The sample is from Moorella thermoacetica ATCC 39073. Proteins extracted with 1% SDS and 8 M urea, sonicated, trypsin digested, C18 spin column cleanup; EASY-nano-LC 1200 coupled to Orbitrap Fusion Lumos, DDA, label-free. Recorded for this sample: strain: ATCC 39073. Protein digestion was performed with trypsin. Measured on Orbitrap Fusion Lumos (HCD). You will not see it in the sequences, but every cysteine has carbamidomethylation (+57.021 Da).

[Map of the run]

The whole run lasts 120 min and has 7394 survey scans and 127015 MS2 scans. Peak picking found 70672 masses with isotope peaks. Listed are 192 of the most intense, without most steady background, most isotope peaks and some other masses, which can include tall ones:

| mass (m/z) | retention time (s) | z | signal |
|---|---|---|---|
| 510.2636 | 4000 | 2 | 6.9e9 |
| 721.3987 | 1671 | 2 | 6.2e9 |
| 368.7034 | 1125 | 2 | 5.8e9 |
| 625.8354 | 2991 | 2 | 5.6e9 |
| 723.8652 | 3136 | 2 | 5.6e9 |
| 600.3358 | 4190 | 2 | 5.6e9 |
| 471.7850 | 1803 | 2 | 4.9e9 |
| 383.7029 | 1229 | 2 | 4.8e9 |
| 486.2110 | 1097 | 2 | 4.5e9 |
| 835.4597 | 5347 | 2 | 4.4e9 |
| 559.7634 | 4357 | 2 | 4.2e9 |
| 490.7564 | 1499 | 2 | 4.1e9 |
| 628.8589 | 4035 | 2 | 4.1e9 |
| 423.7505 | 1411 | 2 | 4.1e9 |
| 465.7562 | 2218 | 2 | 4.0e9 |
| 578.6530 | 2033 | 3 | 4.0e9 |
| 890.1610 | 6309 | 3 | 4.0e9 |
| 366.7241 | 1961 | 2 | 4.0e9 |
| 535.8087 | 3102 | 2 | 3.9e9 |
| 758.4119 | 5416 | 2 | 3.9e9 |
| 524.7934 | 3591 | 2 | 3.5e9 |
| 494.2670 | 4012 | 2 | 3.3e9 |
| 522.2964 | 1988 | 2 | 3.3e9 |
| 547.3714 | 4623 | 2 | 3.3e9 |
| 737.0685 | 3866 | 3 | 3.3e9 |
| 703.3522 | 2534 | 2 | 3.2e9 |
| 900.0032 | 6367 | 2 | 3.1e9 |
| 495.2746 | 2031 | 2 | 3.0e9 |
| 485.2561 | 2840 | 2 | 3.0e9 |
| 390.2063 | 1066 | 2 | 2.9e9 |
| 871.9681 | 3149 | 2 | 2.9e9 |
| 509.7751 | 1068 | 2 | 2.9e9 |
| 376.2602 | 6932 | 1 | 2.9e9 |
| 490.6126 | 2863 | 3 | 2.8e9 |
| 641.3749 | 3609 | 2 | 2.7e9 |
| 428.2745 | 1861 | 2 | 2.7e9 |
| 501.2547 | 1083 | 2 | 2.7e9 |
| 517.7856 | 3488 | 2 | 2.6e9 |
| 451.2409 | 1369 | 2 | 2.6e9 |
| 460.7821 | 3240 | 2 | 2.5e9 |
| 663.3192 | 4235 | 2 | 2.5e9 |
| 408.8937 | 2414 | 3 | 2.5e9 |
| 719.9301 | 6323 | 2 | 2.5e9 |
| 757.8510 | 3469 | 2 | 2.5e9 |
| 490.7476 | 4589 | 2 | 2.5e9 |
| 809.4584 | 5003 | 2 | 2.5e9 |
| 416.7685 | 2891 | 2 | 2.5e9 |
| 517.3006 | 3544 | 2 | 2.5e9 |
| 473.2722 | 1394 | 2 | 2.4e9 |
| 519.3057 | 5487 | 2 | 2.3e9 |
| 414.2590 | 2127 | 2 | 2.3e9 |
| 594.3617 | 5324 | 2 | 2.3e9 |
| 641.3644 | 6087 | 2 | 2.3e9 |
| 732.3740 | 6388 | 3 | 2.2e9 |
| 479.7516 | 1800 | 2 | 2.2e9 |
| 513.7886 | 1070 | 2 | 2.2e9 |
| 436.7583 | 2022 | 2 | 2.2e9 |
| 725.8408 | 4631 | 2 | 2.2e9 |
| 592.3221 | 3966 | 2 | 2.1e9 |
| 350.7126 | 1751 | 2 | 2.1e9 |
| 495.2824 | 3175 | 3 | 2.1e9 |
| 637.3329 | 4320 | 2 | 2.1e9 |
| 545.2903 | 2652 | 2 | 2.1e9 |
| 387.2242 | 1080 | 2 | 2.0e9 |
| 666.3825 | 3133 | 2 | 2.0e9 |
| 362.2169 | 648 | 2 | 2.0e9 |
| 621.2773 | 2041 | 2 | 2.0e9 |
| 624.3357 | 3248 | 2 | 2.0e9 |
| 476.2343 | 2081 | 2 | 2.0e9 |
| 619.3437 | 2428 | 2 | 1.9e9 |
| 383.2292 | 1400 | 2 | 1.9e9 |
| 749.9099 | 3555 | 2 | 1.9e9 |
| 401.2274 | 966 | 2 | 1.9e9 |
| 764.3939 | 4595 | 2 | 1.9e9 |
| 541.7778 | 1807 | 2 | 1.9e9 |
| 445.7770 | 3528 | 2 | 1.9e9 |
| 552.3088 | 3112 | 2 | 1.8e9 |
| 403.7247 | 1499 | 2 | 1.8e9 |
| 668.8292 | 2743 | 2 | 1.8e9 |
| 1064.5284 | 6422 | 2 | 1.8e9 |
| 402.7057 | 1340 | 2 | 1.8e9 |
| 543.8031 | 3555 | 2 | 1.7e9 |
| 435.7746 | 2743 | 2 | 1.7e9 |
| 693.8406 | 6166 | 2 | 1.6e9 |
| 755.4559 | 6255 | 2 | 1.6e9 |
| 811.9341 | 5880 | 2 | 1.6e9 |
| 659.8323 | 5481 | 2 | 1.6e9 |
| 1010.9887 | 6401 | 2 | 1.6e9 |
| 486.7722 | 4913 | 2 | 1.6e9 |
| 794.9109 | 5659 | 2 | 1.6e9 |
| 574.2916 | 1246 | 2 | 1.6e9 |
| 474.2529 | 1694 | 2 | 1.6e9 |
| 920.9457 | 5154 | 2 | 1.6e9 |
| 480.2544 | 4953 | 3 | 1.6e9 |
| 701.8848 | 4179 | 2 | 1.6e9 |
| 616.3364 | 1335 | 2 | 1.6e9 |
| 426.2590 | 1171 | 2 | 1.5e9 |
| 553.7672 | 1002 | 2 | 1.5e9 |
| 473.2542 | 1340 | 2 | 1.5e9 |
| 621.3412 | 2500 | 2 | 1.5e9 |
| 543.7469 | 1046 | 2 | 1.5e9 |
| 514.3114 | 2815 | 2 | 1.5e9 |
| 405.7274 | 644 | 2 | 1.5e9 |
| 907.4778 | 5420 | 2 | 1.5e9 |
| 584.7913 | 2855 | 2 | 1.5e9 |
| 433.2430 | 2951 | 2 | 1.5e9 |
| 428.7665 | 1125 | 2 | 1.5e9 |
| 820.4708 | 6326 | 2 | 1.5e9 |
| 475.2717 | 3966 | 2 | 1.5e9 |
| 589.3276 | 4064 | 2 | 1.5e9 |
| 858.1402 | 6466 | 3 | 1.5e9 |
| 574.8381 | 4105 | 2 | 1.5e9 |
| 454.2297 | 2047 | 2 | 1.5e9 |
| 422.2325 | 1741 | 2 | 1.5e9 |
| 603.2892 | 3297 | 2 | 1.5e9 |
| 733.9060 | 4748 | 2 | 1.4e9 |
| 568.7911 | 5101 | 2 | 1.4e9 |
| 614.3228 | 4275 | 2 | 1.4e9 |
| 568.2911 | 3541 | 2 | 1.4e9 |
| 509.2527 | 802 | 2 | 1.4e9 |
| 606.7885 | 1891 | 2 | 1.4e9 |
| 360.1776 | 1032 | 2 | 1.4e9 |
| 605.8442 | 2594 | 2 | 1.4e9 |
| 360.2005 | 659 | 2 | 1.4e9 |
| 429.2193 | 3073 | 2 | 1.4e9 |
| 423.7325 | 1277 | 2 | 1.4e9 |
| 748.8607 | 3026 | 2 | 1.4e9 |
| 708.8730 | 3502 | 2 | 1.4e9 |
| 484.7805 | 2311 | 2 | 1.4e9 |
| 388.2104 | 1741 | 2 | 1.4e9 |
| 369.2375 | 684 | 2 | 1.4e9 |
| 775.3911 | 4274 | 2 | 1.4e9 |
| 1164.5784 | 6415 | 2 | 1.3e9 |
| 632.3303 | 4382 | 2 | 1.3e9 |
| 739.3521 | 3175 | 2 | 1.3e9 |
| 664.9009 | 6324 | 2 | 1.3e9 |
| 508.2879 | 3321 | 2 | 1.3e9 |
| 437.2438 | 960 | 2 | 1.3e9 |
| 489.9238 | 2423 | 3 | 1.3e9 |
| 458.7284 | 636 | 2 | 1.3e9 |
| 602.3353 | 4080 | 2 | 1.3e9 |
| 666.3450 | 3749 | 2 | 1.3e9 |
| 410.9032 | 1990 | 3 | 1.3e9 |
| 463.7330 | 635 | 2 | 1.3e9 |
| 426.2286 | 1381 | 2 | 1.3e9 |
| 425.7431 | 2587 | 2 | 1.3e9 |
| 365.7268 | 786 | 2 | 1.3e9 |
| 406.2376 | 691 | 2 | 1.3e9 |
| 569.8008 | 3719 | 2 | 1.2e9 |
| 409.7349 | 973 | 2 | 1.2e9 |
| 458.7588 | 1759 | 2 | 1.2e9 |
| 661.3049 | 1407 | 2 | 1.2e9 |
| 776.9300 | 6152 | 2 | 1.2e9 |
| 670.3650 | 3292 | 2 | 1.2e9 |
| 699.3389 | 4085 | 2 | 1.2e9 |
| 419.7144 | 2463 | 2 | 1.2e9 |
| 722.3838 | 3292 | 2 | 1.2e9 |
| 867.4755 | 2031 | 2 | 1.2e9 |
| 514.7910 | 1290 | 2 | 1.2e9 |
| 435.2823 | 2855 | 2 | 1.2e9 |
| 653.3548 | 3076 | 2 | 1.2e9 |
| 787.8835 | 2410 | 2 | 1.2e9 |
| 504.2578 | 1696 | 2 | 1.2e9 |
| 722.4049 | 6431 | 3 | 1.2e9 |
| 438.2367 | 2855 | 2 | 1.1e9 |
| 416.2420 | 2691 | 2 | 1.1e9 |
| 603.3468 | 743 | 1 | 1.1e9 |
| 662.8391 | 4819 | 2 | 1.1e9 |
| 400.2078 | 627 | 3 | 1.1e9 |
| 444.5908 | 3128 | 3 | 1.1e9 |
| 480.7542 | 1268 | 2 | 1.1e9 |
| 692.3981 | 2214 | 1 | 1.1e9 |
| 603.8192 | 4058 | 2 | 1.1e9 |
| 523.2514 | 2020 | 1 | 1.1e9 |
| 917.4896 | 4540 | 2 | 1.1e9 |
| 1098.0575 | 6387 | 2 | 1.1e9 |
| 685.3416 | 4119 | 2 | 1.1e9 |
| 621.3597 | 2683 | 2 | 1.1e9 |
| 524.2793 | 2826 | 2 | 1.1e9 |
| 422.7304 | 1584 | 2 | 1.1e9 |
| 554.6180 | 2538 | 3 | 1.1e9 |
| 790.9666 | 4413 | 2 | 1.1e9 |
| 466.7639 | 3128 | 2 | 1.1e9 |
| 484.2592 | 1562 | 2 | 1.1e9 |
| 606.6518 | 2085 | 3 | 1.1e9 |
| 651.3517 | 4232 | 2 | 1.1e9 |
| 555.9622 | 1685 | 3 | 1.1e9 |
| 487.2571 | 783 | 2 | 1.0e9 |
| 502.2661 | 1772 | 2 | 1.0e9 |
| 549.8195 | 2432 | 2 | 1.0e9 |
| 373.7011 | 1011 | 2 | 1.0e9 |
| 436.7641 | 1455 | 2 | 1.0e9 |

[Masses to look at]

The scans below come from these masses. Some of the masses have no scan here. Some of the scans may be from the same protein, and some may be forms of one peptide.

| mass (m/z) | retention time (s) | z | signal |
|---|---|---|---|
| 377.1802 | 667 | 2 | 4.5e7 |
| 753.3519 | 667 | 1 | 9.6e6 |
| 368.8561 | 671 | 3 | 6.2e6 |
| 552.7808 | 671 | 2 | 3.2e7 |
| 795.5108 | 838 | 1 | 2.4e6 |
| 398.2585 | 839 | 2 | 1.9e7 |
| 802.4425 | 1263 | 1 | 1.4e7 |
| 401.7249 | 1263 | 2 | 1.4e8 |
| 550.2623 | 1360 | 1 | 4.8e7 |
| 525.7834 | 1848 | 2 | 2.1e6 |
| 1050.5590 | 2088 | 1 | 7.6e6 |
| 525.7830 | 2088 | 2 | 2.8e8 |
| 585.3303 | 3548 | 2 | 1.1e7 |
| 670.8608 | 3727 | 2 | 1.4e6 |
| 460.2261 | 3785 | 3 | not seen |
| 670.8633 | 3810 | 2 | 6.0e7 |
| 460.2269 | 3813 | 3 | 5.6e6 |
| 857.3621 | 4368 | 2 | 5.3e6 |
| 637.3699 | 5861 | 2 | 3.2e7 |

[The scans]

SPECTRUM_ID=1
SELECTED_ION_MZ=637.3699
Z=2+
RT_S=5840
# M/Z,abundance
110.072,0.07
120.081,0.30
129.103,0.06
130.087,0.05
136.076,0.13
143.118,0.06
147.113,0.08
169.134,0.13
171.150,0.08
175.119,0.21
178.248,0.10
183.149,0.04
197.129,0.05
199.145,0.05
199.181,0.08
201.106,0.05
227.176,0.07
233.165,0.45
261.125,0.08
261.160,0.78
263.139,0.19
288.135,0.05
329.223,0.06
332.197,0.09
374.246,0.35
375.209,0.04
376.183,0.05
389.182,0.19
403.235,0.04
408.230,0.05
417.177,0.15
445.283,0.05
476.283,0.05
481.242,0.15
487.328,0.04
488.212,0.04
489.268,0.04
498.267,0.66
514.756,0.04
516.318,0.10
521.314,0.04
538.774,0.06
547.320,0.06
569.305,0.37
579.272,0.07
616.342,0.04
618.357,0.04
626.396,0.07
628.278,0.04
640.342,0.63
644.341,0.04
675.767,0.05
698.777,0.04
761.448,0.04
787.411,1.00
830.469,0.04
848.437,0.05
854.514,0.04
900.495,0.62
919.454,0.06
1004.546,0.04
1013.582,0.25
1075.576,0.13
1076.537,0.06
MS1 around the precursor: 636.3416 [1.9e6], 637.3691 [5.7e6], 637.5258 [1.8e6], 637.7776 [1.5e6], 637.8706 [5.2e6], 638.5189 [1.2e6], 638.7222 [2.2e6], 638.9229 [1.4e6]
Call: LFILFAAPPER
Estimated confidence: 0.99
Close rivals: n/a
Protein: Leucine--tRNA ligase (leuS, Q2RKZ1)
Identified fragments: y1 = 175.119, y4 = 498.267, y5 = 569.305, y6 = 640.342, y7 = 787.411, y8 = 900.495, y9 = 1013.582, b2 = 261.160, b3 = 374.246, b4 = 487.328, y4-NH3 = 481.242, a2 = 233.165, internal IL-CO = 199.181, internal IL = 227.176, internal LFA = 332.197, internal LFAA = 403.235, internal ILFA = 445.283, internal FILF = 521.314, immonium F = 120.081

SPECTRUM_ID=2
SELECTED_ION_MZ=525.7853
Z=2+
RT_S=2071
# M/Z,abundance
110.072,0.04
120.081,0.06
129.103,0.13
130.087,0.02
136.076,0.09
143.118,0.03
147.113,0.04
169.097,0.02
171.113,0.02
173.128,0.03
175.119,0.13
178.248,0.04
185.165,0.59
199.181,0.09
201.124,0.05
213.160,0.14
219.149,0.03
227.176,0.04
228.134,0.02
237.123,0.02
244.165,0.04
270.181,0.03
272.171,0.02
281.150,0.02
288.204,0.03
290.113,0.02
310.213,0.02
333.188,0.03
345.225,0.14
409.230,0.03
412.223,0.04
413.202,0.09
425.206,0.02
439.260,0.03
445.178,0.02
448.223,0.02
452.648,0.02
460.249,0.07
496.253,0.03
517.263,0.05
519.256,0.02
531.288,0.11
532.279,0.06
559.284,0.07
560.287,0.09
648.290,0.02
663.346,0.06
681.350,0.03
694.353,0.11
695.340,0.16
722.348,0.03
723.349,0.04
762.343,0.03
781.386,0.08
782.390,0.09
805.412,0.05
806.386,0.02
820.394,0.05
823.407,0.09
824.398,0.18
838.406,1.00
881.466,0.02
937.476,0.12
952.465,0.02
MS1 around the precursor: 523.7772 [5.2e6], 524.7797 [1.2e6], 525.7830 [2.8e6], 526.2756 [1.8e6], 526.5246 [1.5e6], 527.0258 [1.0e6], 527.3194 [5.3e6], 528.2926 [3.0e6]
Call: LVGSYADAVR
Estimated confidence: 0.99
Close rivals: n/a
Protein: Leucine--tRNA ligase (leuS, Q2RKZ1)
Identified fragments: y1 = 175.119, y3 = 345.225, y4 = 460.249, y5 = 531.288, y6 = 694.353, y7 = 781.386, y8 = 838.406, y9 = 937.476, b2 = 213.160, b3 = 270.181, y8-H2O = 820.394, a2 = 185.165, internal AV-CO = 143.118, internal AV = 171.113, immonium Y = 136.076

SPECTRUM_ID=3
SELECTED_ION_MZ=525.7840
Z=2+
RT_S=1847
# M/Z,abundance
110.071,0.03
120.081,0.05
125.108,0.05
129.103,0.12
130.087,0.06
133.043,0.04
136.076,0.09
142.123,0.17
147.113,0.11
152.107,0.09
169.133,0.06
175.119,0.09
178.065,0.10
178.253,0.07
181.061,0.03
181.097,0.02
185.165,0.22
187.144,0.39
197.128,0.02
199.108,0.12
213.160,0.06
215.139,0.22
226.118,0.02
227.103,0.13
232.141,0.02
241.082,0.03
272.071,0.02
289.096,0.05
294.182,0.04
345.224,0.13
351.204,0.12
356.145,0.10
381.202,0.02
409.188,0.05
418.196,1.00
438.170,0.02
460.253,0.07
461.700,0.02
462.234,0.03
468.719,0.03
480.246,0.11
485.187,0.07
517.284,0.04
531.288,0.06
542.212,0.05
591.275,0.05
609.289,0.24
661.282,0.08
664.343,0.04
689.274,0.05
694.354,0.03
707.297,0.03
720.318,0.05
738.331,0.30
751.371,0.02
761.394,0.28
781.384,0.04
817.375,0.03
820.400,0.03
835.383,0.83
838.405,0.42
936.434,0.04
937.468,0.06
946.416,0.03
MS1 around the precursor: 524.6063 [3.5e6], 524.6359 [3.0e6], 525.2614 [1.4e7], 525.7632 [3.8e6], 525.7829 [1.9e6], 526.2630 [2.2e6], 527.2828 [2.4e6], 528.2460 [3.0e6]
Same precursor as scan 2, but 4 min earlier. Recurring here: that scan's y1, y3, y4, y5, y6, y7, y8 and y9.
Call: LVGSYADAVR
Estimated confidence: 0.99
Close rivals: n/a
Protein: Leucine--tRNA ligase (leuS, Q2RKZ1)
Identified fragments: y1 = 175.119, y3 = 345.224, y4 = 460.253, y5 = 531.288, y6 = 694.354, y7 = 781.384, y8 = 838.405, y9 = 937.468, b2 = 213.160, y8-H2O = 820.400, a2 = 185.165, immonium Y = 136.076
Likely co-fragmented peptide: LTPEEEGFK (2+, m/z 525.26): y1 = 147.113, b2 = 215.139, y2 = 294.182, y3 = 351.204, y4 = 480.246, y5 = 609.289, y6 = 738.331, y7 = 835.383, y8 = 936.434

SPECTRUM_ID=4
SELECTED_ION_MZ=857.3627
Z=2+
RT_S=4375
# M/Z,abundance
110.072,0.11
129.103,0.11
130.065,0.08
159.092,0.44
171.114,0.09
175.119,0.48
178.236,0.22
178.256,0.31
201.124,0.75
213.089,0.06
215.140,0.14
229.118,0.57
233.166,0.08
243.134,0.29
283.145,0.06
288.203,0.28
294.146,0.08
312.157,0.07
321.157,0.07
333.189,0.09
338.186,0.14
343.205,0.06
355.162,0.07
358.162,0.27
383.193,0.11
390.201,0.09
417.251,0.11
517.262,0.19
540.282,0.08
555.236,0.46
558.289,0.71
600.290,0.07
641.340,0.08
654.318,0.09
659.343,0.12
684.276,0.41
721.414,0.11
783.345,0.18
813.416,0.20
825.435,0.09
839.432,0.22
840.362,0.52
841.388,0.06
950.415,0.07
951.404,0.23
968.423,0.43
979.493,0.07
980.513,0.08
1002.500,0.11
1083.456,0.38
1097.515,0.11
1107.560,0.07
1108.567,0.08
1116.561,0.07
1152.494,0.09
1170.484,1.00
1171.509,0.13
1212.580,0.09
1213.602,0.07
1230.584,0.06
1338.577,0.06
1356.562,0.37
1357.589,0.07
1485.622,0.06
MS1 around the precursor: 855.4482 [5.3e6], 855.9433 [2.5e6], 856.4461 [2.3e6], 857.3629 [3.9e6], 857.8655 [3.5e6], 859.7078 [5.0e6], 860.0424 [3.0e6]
Call: DLEWSDQGVEGCYR
Estimated confidence: 0.99
Close rivals: n/a
Protein: Leucine--tRNA ligase (leuS, Q2RKZ1)
Identified fragments: y1 = 175.119, y2 = 338.186, y4 = 555.236, y5 = 684.276, y6 = 783.345, y7 = 840.362, y8 = 968.423, y9 = 1083.456, y10 = 1170.484, y11 = 1356.562, y12 = 1485.622, b2 = 229.118, b3 = 358.162, y2-NH3 = 321.157, y8-H2O = 950.415, y8-NH3 = 951.404, a2 = 201.124, internal LE-CO = 215.140, internal LE = 243.134, immonium W = 159.092

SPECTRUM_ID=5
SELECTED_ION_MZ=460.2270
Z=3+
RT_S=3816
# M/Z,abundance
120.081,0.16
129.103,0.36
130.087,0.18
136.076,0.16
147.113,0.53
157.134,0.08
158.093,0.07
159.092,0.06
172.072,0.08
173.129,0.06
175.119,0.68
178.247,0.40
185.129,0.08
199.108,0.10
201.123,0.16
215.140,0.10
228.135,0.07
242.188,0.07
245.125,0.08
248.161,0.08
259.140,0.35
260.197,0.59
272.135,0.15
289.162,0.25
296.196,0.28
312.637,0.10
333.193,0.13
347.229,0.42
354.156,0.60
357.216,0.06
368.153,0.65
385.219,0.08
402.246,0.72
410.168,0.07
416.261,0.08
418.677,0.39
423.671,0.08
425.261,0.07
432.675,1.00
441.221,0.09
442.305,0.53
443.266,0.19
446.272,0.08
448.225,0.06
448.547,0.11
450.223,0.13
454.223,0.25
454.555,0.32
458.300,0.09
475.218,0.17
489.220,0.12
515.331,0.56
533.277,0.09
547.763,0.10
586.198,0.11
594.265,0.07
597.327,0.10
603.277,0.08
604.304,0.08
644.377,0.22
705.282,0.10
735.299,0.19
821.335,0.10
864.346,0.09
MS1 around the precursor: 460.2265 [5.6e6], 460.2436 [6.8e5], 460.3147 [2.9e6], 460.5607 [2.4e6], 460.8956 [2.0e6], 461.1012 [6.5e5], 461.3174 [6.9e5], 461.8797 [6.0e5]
Call: GNIVSPEEIINR with a calcium ion in place of two protons (+37.947 Da) (unlocalised)
Estimated confidence: 0.90
Close rivals: n/a
Protein: Leucine--tRNA ligase (leuS, Q2RKZ1)
Identified fragments: y1 = 175.119, y2 = 289.162, y3 = 402.246, y4 = 515.331, y5 = 644.377, y9++ = 547.763, y10++ = 604.304, y11+++ = 441.221, b2 = 172.072, b7 = 735.299, b8 = 864.346, y1-NH3 = 158.093, y2-NH3 = 272.135, y3-NH3 = 385.219, y8-H2O++ = 489.220, p-H2O+++ = 454.223, p-NH3+++ = 454.555

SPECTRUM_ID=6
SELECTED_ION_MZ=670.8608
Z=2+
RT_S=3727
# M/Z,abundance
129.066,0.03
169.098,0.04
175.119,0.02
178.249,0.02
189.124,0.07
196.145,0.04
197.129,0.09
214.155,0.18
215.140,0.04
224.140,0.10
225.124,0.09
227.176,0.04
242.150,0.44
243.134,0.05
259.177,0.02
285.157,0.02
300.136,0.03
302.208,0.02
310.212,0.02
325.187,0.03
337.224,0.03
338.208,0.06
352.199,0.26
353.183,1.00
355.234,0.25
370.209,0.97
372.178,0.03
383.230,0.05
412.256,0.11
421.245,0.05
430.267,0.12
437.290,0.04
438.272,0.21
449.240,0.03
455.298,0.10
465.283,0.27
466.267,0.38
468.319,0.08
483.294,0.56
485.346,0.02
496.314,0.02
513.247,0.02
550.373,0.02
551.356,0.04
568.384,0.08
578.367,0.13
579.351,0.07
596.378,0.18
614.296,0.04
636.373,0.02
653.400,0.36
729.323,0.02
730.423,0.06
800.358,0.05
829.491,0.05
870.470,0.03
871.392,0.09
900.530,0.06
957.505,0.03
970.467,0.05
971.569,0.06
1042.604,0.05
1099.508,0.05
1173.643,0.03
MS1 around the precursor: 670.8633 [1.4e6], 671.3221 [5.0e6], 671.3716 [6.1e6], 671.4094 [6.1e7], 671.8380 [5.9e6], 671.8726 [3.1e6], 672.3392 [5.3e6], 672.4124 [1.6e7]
Call: GNIVSPEEIINR
Estimated confidence: 0.90
Close rivals: n/a
Protein: Leucine--tRNA ligase (leuS, Q2RKZ1)
Identified fragments: y1 = 175.119, y7 = 870.470, y8 = 957.505, b3 = 285.157
Likely co-fragmented peptide: LEEVAADFYER (2+, m/z 671.32): b2 = 243.134, b3 = 372.178, y4 = 614.296, y5 = 729.323, y6 = 800.358, y7 = 871.392, y8 = 970.467, y9 = 1099.508

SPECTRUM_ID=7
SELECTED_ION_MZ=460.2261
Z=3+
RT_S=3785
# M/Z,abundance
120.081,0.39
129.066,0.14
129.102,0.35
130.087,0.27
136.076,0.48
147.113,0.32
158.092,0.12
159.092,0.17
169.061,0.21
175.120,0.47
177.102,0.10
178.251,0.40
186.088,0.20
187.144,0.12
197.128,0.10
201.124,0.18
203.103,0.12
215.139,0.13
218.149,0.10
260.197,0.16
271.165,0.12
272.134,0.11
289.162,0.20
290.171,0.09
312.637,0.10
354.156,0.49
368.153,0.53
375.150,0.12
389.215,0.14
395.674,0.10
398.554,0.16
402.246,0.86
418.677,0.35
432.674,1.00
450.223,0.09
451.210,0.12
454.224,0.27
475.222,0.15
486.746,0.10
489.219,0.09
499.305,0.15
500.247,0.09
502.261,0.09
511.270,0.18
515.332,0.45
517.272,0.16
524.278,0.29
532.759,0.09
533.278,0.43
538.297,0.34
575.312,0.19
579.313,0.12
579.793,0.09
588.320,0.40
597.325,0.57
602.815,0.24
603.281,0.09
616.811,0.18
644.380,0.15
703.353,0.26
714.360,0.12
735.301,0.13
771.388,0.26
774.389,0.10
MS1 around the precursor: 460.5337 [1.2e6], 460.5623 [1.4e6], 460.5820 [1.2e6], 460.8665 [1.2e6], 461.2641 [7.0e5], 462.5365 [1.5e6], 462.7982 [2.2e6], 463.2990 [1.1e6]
Call: GNIVSPEEIINR + a calcium ion in place of two protons (+37.947 Da) (site open)
Estimated confidence: 0.40
Close rivals: n/a
Protein: Leucine--tRNA ligase (leuS, Q2RKZ1), if the peptide is right
Identified fragments: y1 = 175.120, y2 = 289.162, y3 = 402.246, y4 = 515.332, y5 = 644.380, b7 = 735.301, y1-NH3 = 158.092, y2-NH3 = 272.134, y8-H2O++ = 489.219, p-H2O+++ = 454.224

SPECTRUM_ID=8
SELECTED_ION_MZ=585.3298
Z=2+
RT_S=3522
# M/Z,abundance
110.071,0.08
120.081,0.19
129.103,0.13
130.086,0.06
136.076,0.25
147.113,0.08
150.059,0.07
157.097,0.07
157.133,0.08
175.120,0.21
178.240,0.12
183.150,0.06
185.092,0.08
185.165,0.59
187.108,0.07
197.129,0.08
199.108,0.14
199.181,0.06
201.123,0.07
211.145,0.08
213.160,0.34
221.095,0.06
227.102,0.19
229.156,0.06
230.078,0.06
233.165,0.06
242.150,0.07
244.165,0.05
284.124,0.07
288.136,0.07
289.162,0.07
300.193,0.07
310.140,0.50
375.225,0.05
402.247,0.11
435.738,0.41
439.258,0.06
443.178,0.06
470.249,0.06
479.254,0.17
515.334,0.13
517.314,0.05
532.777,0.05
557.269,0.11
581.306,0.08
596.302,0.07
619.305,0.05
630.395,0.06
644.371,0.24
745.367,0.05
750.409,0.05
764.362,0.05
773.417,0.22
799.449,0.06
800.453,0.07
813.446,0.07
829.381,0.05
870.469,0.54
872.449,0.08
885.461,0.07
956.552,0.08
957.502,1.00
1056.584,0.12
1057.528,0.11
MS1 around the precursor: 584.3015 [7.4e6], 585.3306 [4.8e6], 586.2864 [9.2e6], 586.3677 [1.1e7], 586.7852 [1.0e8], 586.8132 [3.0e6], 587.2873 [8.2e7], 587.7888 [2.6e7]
Against scan 6, this peptide measures about 171.06 Da lighter. Shared peaks include scan 6's y1, y7 and y8.
Call: IVSPEEIINR
Estimated confidence: 0.99
Close rivals: n/a
Protein: Leucine--tRNA ligase (leuS, Q2RKZ1)
Identified fragments: y1 = 175.120, y2 = 289.162, y3 = 402.247, y4 = 515.334, y5 = 644.371, y6 = 773.417, y7 = 870.469, y7++ = 435.738, y8 = 957.502, y8++ = 479.254, b2 = 213.160, b3 = 300.193, y8-H2O++ = 470.249, b7-H2O = 750.409, a2 = 185.165, internal SP-CO = 157.097, internal SP = 185.092, internal VS = 187.108, internal PE-CO = 199.108, internal PE = 227.102, internal SPEE = 443.178

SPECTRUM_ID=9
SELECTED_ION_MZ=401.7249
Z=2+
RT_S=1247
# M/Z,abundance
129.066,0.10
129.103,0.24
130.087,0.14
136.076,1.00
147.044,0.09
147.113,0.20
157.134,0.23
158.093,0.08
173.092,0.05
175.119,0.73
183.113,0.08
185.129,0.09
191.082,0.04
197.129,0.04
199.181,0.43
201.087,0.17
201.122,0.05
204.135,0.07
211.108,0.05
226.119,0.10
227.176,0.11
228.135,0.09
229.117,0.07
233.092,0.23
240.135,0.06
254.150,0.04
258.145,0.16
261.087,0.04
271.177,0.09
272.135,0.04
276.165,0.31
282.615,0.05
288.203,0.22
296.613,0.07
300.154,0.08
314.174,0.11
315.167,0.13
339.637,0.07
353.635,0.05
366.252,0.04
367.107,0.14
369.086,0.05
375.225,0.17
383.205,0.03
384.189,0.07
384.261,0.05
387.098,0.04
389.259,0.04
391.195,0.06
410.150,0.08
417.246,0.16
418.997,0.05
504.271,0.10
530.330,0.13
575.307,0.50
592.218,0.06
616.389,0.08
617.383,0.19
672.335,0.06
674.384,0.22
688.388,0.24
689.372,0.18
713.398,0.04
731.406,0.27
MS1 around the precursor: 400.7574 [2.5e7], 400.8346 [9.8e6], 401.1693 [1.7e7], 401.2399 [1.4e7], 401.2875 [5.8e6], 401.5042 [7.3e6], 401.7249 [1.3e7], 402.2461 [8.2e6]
Call: AGGSLEIR
Estimated confidence: 0.98
Close rivals: n/a
Protein: Leucine--tRNA ligase (leuS, Q2RKZ1)
Identified fragments: y1 = 175.119, y2 = 288.203, y3 = 417.246, y4 = 530.330, y6 = 674.384, y7 = 731.406, b2 = 129.066, y2-NH3 = 271.177, y7-H2O = 713.398, a3 = 158.093, internal GSL-H2O = 240.135, internal GSL = 258.145, internal GGSL = 315.167

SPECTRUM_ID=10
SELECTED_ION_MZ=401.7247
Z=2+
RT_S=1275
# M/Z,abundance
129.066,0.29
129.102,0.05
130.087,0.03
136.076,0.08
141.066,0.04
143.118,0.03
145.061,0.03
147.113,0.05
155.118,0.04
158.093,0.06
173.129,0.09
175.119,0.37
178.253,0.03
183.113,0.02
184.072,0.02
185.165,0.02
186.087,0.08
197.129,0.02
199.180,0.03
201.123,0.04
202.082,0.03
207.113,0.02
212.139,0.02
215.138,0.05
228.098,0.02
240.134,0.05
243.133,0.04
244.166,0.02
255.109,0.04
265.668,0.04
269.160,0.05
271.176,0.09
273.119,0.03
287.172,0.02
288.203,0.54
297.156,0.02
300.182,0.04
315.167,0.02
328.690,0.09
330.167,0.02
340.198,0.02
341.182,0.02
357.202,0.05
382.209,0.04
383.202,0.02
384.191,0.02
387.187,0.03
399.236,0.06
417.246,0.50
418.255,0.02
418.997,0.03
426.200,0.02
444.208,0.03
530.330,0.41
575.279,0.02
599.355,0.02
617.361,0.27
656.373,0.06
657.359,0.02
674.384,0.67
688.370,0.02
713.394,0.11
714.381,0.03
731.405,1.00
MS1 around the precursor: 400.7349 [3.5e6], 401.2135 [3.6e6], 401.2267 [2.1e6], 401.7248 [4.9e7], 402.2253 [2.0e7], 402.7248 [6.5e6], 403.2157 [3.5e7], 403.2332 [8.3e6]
The same precursor as scan 9 and at about the same time. Recurring here: that scan's b2, y1, y2, y3, y4, y6 and y7.
Call: AGGSLEIR
Estimated confidence: 0.99
Close rivals: n/a
Protein: Leucine--tRNA ligase (leuS, Q2RKZ1)
Identified fragments: y1 = 175.119, y2 = 288.203, y3 = 417.246, y4 = 530.330, y4++ = 265.668, y5 = 617.361, y6 = 674.384, y7 = 731.405, b2 = 129.066, b3 = 186.087, b4 = 273.119, y2-NH3 = 271.176, y3-H2O = 399.236, y5-H2O = 599.355, y5-H2O++ = 300.182, y6-H2O = 656.373, y6-NH3 = 657.359, y6-H2O++ = 328.690, y7-H2O = 713.394, y7-NH3 = 714.381, y7-H2O++ = 357.202, b4-H2O = 255.109, a3 = 158.093, internal GS = 145.061, internal SL-CO = 173.129, internal SL-H2O = 183.113, internal GGS-H2O = 184.072, internal SL = 201.123, internal GGS = 202.082, internal LE-CO = 215.138, internal LE = 243.133, internal GGSL = 315.167, internal SLE = 330.167, internal GSLE = 387.187

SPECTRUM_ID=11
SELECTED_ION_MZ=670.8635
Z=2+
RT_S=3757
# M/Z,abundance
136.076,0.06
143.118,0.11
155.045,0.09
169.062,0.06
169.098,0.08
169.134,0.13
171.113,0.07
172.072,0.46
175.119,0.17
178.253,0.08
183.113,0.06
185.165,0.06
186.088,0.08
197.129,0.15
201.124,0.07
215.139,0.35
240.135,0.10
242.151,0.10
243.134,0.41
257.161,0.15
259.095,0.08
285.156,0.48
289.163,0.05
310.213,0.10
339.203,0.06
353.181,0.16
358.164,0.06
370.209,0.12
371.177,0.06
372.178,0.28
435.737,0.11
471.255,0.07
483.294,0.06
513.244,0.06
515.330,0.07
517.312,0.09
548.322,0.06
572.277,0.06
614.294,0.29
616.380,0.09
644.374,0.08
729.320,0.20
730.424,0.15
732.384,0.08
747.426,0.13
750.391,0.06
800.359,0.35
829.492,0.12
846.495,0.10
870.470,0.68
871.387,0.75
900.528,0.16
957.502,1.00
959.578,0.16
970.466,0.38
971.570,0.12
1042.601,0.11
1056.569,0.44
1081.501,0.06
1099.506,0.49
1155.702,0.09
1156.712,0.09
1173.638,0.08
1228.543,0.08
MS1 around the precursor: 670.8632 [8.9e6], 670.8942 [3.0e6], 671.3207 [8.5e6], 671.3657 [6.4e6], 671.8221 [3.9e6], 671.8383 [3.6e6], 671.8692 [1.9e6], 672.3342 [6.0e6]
The same precursor as scan 6 and at about the same time. Shared peaks include scan 6's b3, y1, y7 and y8.
Call: GNIVSPEEIINR
Estimated confidence: 0.99
Close rivals: n/a
Protein: Leucine--tRNA ligase (leuS, Q2RKZ1)
Identified fragments: y1 = 175.119, y2 = 289.163, y4 = 515.330, y5 = 644.374, y7 = 870.470, y7++ = 435.737, y8 = 957.502, y9 = 1056.569, b2 = 172.072, b3 = 285.156, b5 = 471.255, b2-NH3 = 155.045, a3 = 257.161
Likely co-fragmented peptide: LEEVAADFYER (2+, m/z 671.32): b2 = 243.134, b3 = 372.178, y4 = 614.294, y5 = 729.320, y6 = 800.359, y8 = 970.466, y9 = 1099.506, y10 = 1228.543

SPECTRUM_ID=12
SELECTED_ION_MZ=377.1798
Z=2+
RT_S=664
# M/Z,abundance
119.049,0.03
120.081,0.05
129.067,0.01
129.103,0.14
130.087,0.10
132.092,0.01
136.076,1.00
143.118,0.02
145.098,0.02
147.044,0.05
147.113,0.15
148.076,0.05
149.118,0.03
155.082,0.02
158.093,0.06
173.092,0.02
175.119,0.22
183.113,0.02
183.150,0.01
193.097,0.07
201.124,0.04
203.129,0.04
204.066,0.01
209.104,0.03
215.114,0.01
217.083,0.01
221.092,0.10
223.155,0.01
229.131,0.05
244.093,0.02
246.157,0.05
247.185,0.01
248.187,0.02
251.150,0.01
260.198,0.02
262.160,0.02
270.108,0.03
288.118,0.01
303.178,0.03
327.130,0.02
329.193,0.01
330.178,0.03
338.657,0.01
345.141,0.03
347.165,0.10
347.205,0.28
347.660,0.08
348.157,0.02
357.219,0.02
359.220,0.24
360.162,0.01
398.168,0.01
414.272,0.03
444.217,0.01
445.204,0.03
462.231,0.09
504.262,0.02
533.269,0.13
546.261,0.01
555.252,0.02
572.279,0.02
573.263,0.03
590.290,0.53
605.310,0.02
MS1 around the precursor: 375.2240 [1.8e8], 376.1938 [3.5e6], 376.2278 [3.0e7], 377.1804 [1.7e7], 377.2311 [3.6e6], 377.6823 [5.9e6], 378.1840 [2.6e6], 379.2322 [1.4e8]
Call: YGADTAR
Estimated confidence: 0.99
Close rivals: n/a
Protein: Leucine--tRNA ligase (leuS, Q2RKZ1)
Identified fragments: y1 = 175.119, y2 = 246.157, y3 = 347.205, y4 = 462.231, y5 = 533.269, y6 = 590.290, b2 = 221.092, y1-NH3 = 158.093, y2-NH3 = 229.131, y3-H2O = 329.193, y3-NH3 = 330.178, y4-H2O = 444.217, y4-NH3 = 445.204, y6-H2O = 572.279, y6-NH3 = 573.263, a2 = 193.097, internal GA = 129.067, internal TA-CO = 145.098, internal TA-H2O = 155.082, internal TA = 173.092, internal DT = 217.083, internal GAD = 244.093, internal ADT-H2O = 270.108, internal ADT = 288.118, internal GADT = 345.141, immonium Y = 136.076

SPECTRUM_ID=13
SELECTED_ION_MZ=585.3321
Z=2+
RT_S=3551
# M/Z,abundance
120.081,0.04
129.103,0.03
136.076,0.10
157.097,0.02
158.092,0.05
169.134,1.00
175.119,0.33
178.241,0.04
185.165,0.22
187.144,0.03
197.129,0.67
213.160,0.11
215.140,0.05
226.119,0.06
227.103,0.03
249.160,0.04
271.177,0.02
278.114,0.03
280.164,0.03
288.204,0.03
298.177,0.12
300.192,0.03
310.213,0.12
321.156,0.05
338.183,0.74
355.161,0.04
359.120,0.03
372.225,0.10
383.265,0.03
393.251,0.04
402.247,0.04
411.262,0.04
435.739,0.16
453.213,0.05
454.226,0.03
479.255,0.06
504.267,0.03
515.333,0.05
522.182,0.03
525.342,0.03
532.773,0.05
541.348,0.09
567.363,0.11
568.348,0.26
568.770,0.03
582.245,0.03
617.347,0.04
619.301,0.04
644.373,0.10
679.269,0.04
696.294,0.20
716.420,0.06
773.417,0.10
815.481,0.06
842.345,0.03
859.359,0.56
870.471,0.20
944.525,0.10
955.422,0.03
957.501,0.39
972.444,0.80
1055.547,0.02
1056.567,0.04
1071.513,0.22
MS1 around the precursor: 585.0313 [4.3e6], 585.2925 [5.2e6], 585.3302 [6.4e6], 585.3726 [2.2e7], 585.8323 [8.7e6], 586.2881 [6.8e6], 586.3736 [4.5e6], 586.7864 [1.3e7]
Same precursor as scan 8 and at about the same time. Recurring here: scan 8's y3, y4, y5, y6, y7, y7++, y8 and y8++.
Call: IVSPEEIINR
Estimated confidence: 0.95
Close rivals: n/a
Protein: Leucine--tRNA ligase (leuS, Q2RKZ1)
Identified fragments: y1 = 175.119, y3 = 402.247, y4 = 515.333, y5 = 644.373, y6 = 773.417, y7 = 870.471, y7++ = 435.739, y8 = 957.501, y8++ = 479.255, y9 = 1056.567, b2 = 213.160, b3 = 300.192, y1-NH3 = 158.092, a2 = 185.165

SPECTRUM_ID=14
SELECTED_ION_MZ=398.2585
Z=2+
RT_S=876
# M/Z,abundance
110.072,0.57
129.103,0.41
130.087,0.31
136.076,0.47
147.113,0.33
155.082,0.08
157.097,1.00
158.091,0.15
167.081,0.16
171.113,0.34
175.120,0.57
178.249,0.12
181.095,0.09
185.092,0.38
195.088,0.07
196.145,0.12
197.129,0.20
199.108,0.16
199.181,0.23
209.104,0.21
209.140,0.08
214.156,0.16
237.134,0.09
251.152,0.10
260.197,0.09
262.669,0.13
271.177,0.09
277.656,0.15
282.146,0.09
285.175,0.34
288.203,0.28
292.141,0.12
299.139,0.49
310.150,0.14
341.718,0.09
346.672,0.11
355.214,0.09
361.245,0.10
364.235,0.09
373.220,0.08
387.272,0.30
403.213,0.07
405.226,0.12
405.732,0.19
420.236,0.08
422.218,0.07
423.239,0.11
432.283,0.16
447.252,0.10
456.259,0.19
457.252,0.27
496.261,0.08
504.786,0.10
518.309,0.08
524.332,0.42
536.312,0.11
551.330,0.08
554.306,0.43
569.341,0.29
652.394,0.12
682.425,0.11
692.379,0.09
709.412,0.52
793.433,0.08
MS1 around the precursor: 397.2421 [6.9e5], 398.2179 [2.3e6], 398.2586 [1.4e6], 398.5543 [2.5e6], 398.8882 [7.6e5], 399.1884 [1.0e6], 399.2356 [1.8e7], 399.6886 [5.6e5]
Call: LLHATIK
Estimated confidence: 0.99
Close rivals: n/a
Protein: Leucine--tRNA ligase (leuS, Q2RKZ1)
Identified fragments: y1 = 147.113, y2 = 260.197, y3 = 361.245, y4 = 432.283, y5 = 569.341, y5++ = 285.175, y6 = 682.425, y6++ = 341.718, b3 = 364.235, y1-H2O = 129.103, y1-NH3 = 130.087, y5-H2O = 551.330, b5-H2O = 518.309, a2 = 199.181, internal HAT-H2O = 292.141, internal HAT = 310.150, internal LHAT = 423.239, immonium H = 110.072

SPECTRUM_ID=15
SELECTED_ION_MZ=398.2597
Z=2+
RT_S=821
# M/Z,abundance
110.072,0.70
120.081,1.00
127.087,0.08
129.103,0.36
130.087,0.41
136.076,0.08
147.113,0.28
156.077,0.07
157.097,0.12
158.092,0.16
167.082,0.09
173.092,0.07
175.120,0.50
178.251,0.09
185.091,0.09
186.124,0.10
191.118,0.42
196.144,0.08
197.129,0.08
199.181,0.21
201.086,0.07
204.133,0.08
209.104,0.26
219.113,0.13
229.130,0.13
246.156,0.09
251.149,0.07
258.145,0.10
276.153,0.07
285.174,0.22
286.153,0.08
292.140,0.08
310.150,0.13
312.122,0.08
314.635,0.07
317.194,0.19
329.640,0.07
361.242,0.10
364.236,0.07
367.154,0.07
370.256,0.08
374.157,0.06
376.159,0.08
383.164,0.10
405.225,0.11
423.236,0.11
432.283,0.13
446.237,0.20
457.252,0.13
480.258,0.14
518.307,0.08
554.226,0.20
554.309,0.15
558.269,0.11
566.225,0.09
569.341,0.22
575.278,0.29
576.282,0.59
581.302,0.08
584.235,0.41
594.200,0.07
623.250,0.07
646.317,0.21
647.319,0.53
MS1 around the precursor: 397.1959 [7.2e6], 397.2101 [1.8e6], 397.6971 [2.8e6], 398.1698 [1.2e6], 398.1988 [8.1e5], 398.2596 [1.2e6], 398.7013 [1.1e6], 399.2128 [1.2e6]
The same precursor as scan 14. Shared peaks include that scan's b3, y1, y3, y4, y5 and y5++.
Call: LLHATIK
Estimated confidence: 0.99
Close rivals: n/a
Protein: Leucine--tRNA ligase (leuS, Q2RKZ1)
Identified fragments: y1 = 147.113, y3 = 361.242, y4 = 432.283, y5 = 569.341, y5++ = 285.174, b3 = 364.236, y1-H2O = 129.103, y1-NH3 = 130.087, b5-H2O = 518.307, a2 = 199.181, internal HAT-H2O = 292.140, internal HAT = 310.150, internal LHAT = 423.236, immonium H = 110.072

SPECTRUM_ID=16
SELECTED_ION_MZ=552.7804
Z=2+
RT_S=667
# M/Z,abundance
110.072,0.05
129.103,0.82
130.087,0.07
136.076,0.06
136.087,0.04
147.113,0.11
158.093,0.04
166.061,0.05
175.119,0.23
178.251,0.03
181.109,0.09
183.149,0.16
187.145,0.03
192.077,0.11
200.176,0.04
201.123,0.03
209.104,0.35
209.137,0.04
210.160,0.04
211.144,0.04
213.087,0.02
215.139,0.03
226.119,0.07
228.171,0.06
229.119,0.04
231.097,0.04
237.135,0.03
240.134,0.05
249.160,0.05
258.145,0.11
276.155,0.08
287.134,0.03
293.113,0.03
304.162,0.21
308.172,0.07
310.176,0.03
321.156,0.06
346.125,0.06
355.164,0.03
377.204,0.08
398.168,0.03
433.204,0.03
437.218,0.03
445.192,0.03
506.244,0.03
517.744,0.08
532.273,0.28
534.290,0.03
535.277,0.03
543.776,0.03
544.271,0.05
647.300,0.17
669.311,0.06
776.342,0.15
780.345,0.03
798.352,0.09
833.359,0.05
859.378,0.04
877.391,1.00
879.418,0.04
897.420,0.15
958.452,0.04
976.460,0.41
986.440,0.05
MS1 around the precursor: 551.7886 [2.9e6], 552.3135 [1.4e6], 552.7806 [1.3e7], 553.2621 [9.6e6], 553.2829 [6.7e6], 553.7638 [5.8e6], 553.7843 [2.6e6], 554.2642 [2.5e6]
Call: KVTEDVEER
Estimated confidence: 0.99
Close rivals: n/a
Protein: Leucine--tRNA ligase (leuS, Q2RKZ1)
Identified fragments: y1 = 175.119, y2 = 304.162, y3 = 433.204, y4 = 532.273, y5 = 647.300, y6 = 776.342, y7 = 877.391, y8 = 976.460, b2 = 228.171, y1-NH3 = 158.093, y2-NH3 = 287.134, y7-H2O = 859.378, y8-H2O = 958.452, b2-H2O = 210.160, b2-NH3 = 211.144, a2 = 200.176, p-H2O++ = 543.776, p-NH3++ = 544.271, internal VT = 201.123, internal TE-H2O = 213.087, internal VE = 229.119, internal TE = 231.097, internal TED = 346.125, internal VTED = 445.192

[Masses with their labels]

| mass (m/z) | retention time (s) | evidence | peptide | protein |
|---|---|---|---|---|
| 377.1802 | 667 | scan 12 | YGADTAR | leuS |
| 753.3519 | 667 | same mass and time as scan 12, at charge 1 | YGADTAR | leuS |
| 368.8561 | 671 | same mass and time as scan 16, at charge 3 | KVTEDVEER | leuS |
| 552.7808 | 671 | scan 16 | KVTEDVEER | leuS |
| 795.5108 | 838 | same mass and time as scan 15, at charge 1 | LLHATIK | leuS |
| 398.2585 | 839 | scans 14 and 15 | LLHATIK | leuS |
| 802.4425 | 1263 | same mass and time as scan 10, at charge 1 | AGGSLEIR | leuS |
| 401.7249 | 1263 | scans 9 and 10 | AGGSLEIR | leuS |
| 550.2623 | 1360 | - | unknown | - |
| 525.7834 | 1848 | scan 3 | LVGSYADAVR | leuS |
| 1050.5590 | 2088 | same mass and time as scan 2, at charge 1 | LVGSYADAVR | leuS |
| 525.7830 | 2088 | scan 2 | LVGSYADAVR | leuS |
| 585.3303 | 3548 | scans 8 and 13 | IVSPEEIINR | leuS |
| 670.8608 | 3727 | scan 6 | GNIVSPEEIINR | leuS |
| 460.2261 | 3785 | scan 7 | GNIVSPEEIINR and a calcium ion in place of two protons (+37.947 Da), position not fixed by the fragments (only a guess) | leuS, if the peptide is right |
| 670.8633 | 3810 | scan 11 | GNIVSPEEIINR | leuS |
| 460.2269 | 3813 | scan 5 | GNIVSPEEIINR with a calcium ion in place of two protons (+37.947 Da) (unlocalised) | leuS |
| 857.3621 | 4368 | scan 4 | DLEWSDQGVEGCYR | leuS |
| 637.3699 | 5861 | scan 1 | LFILFAAPPER | leuS |

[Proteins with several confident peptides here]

- Scans 1, 2, 3, 4, 5, 6, 8, 9, 10, 11, 12, 13, 14, 15 and 16: 9 peptides of Leucine--tRNA ligase (leuS, Q2RKZ1). These scans cover residues 588-631, 639-648, 650-657 and 667-682 of its 829 residues. Scan 7 may belong here too.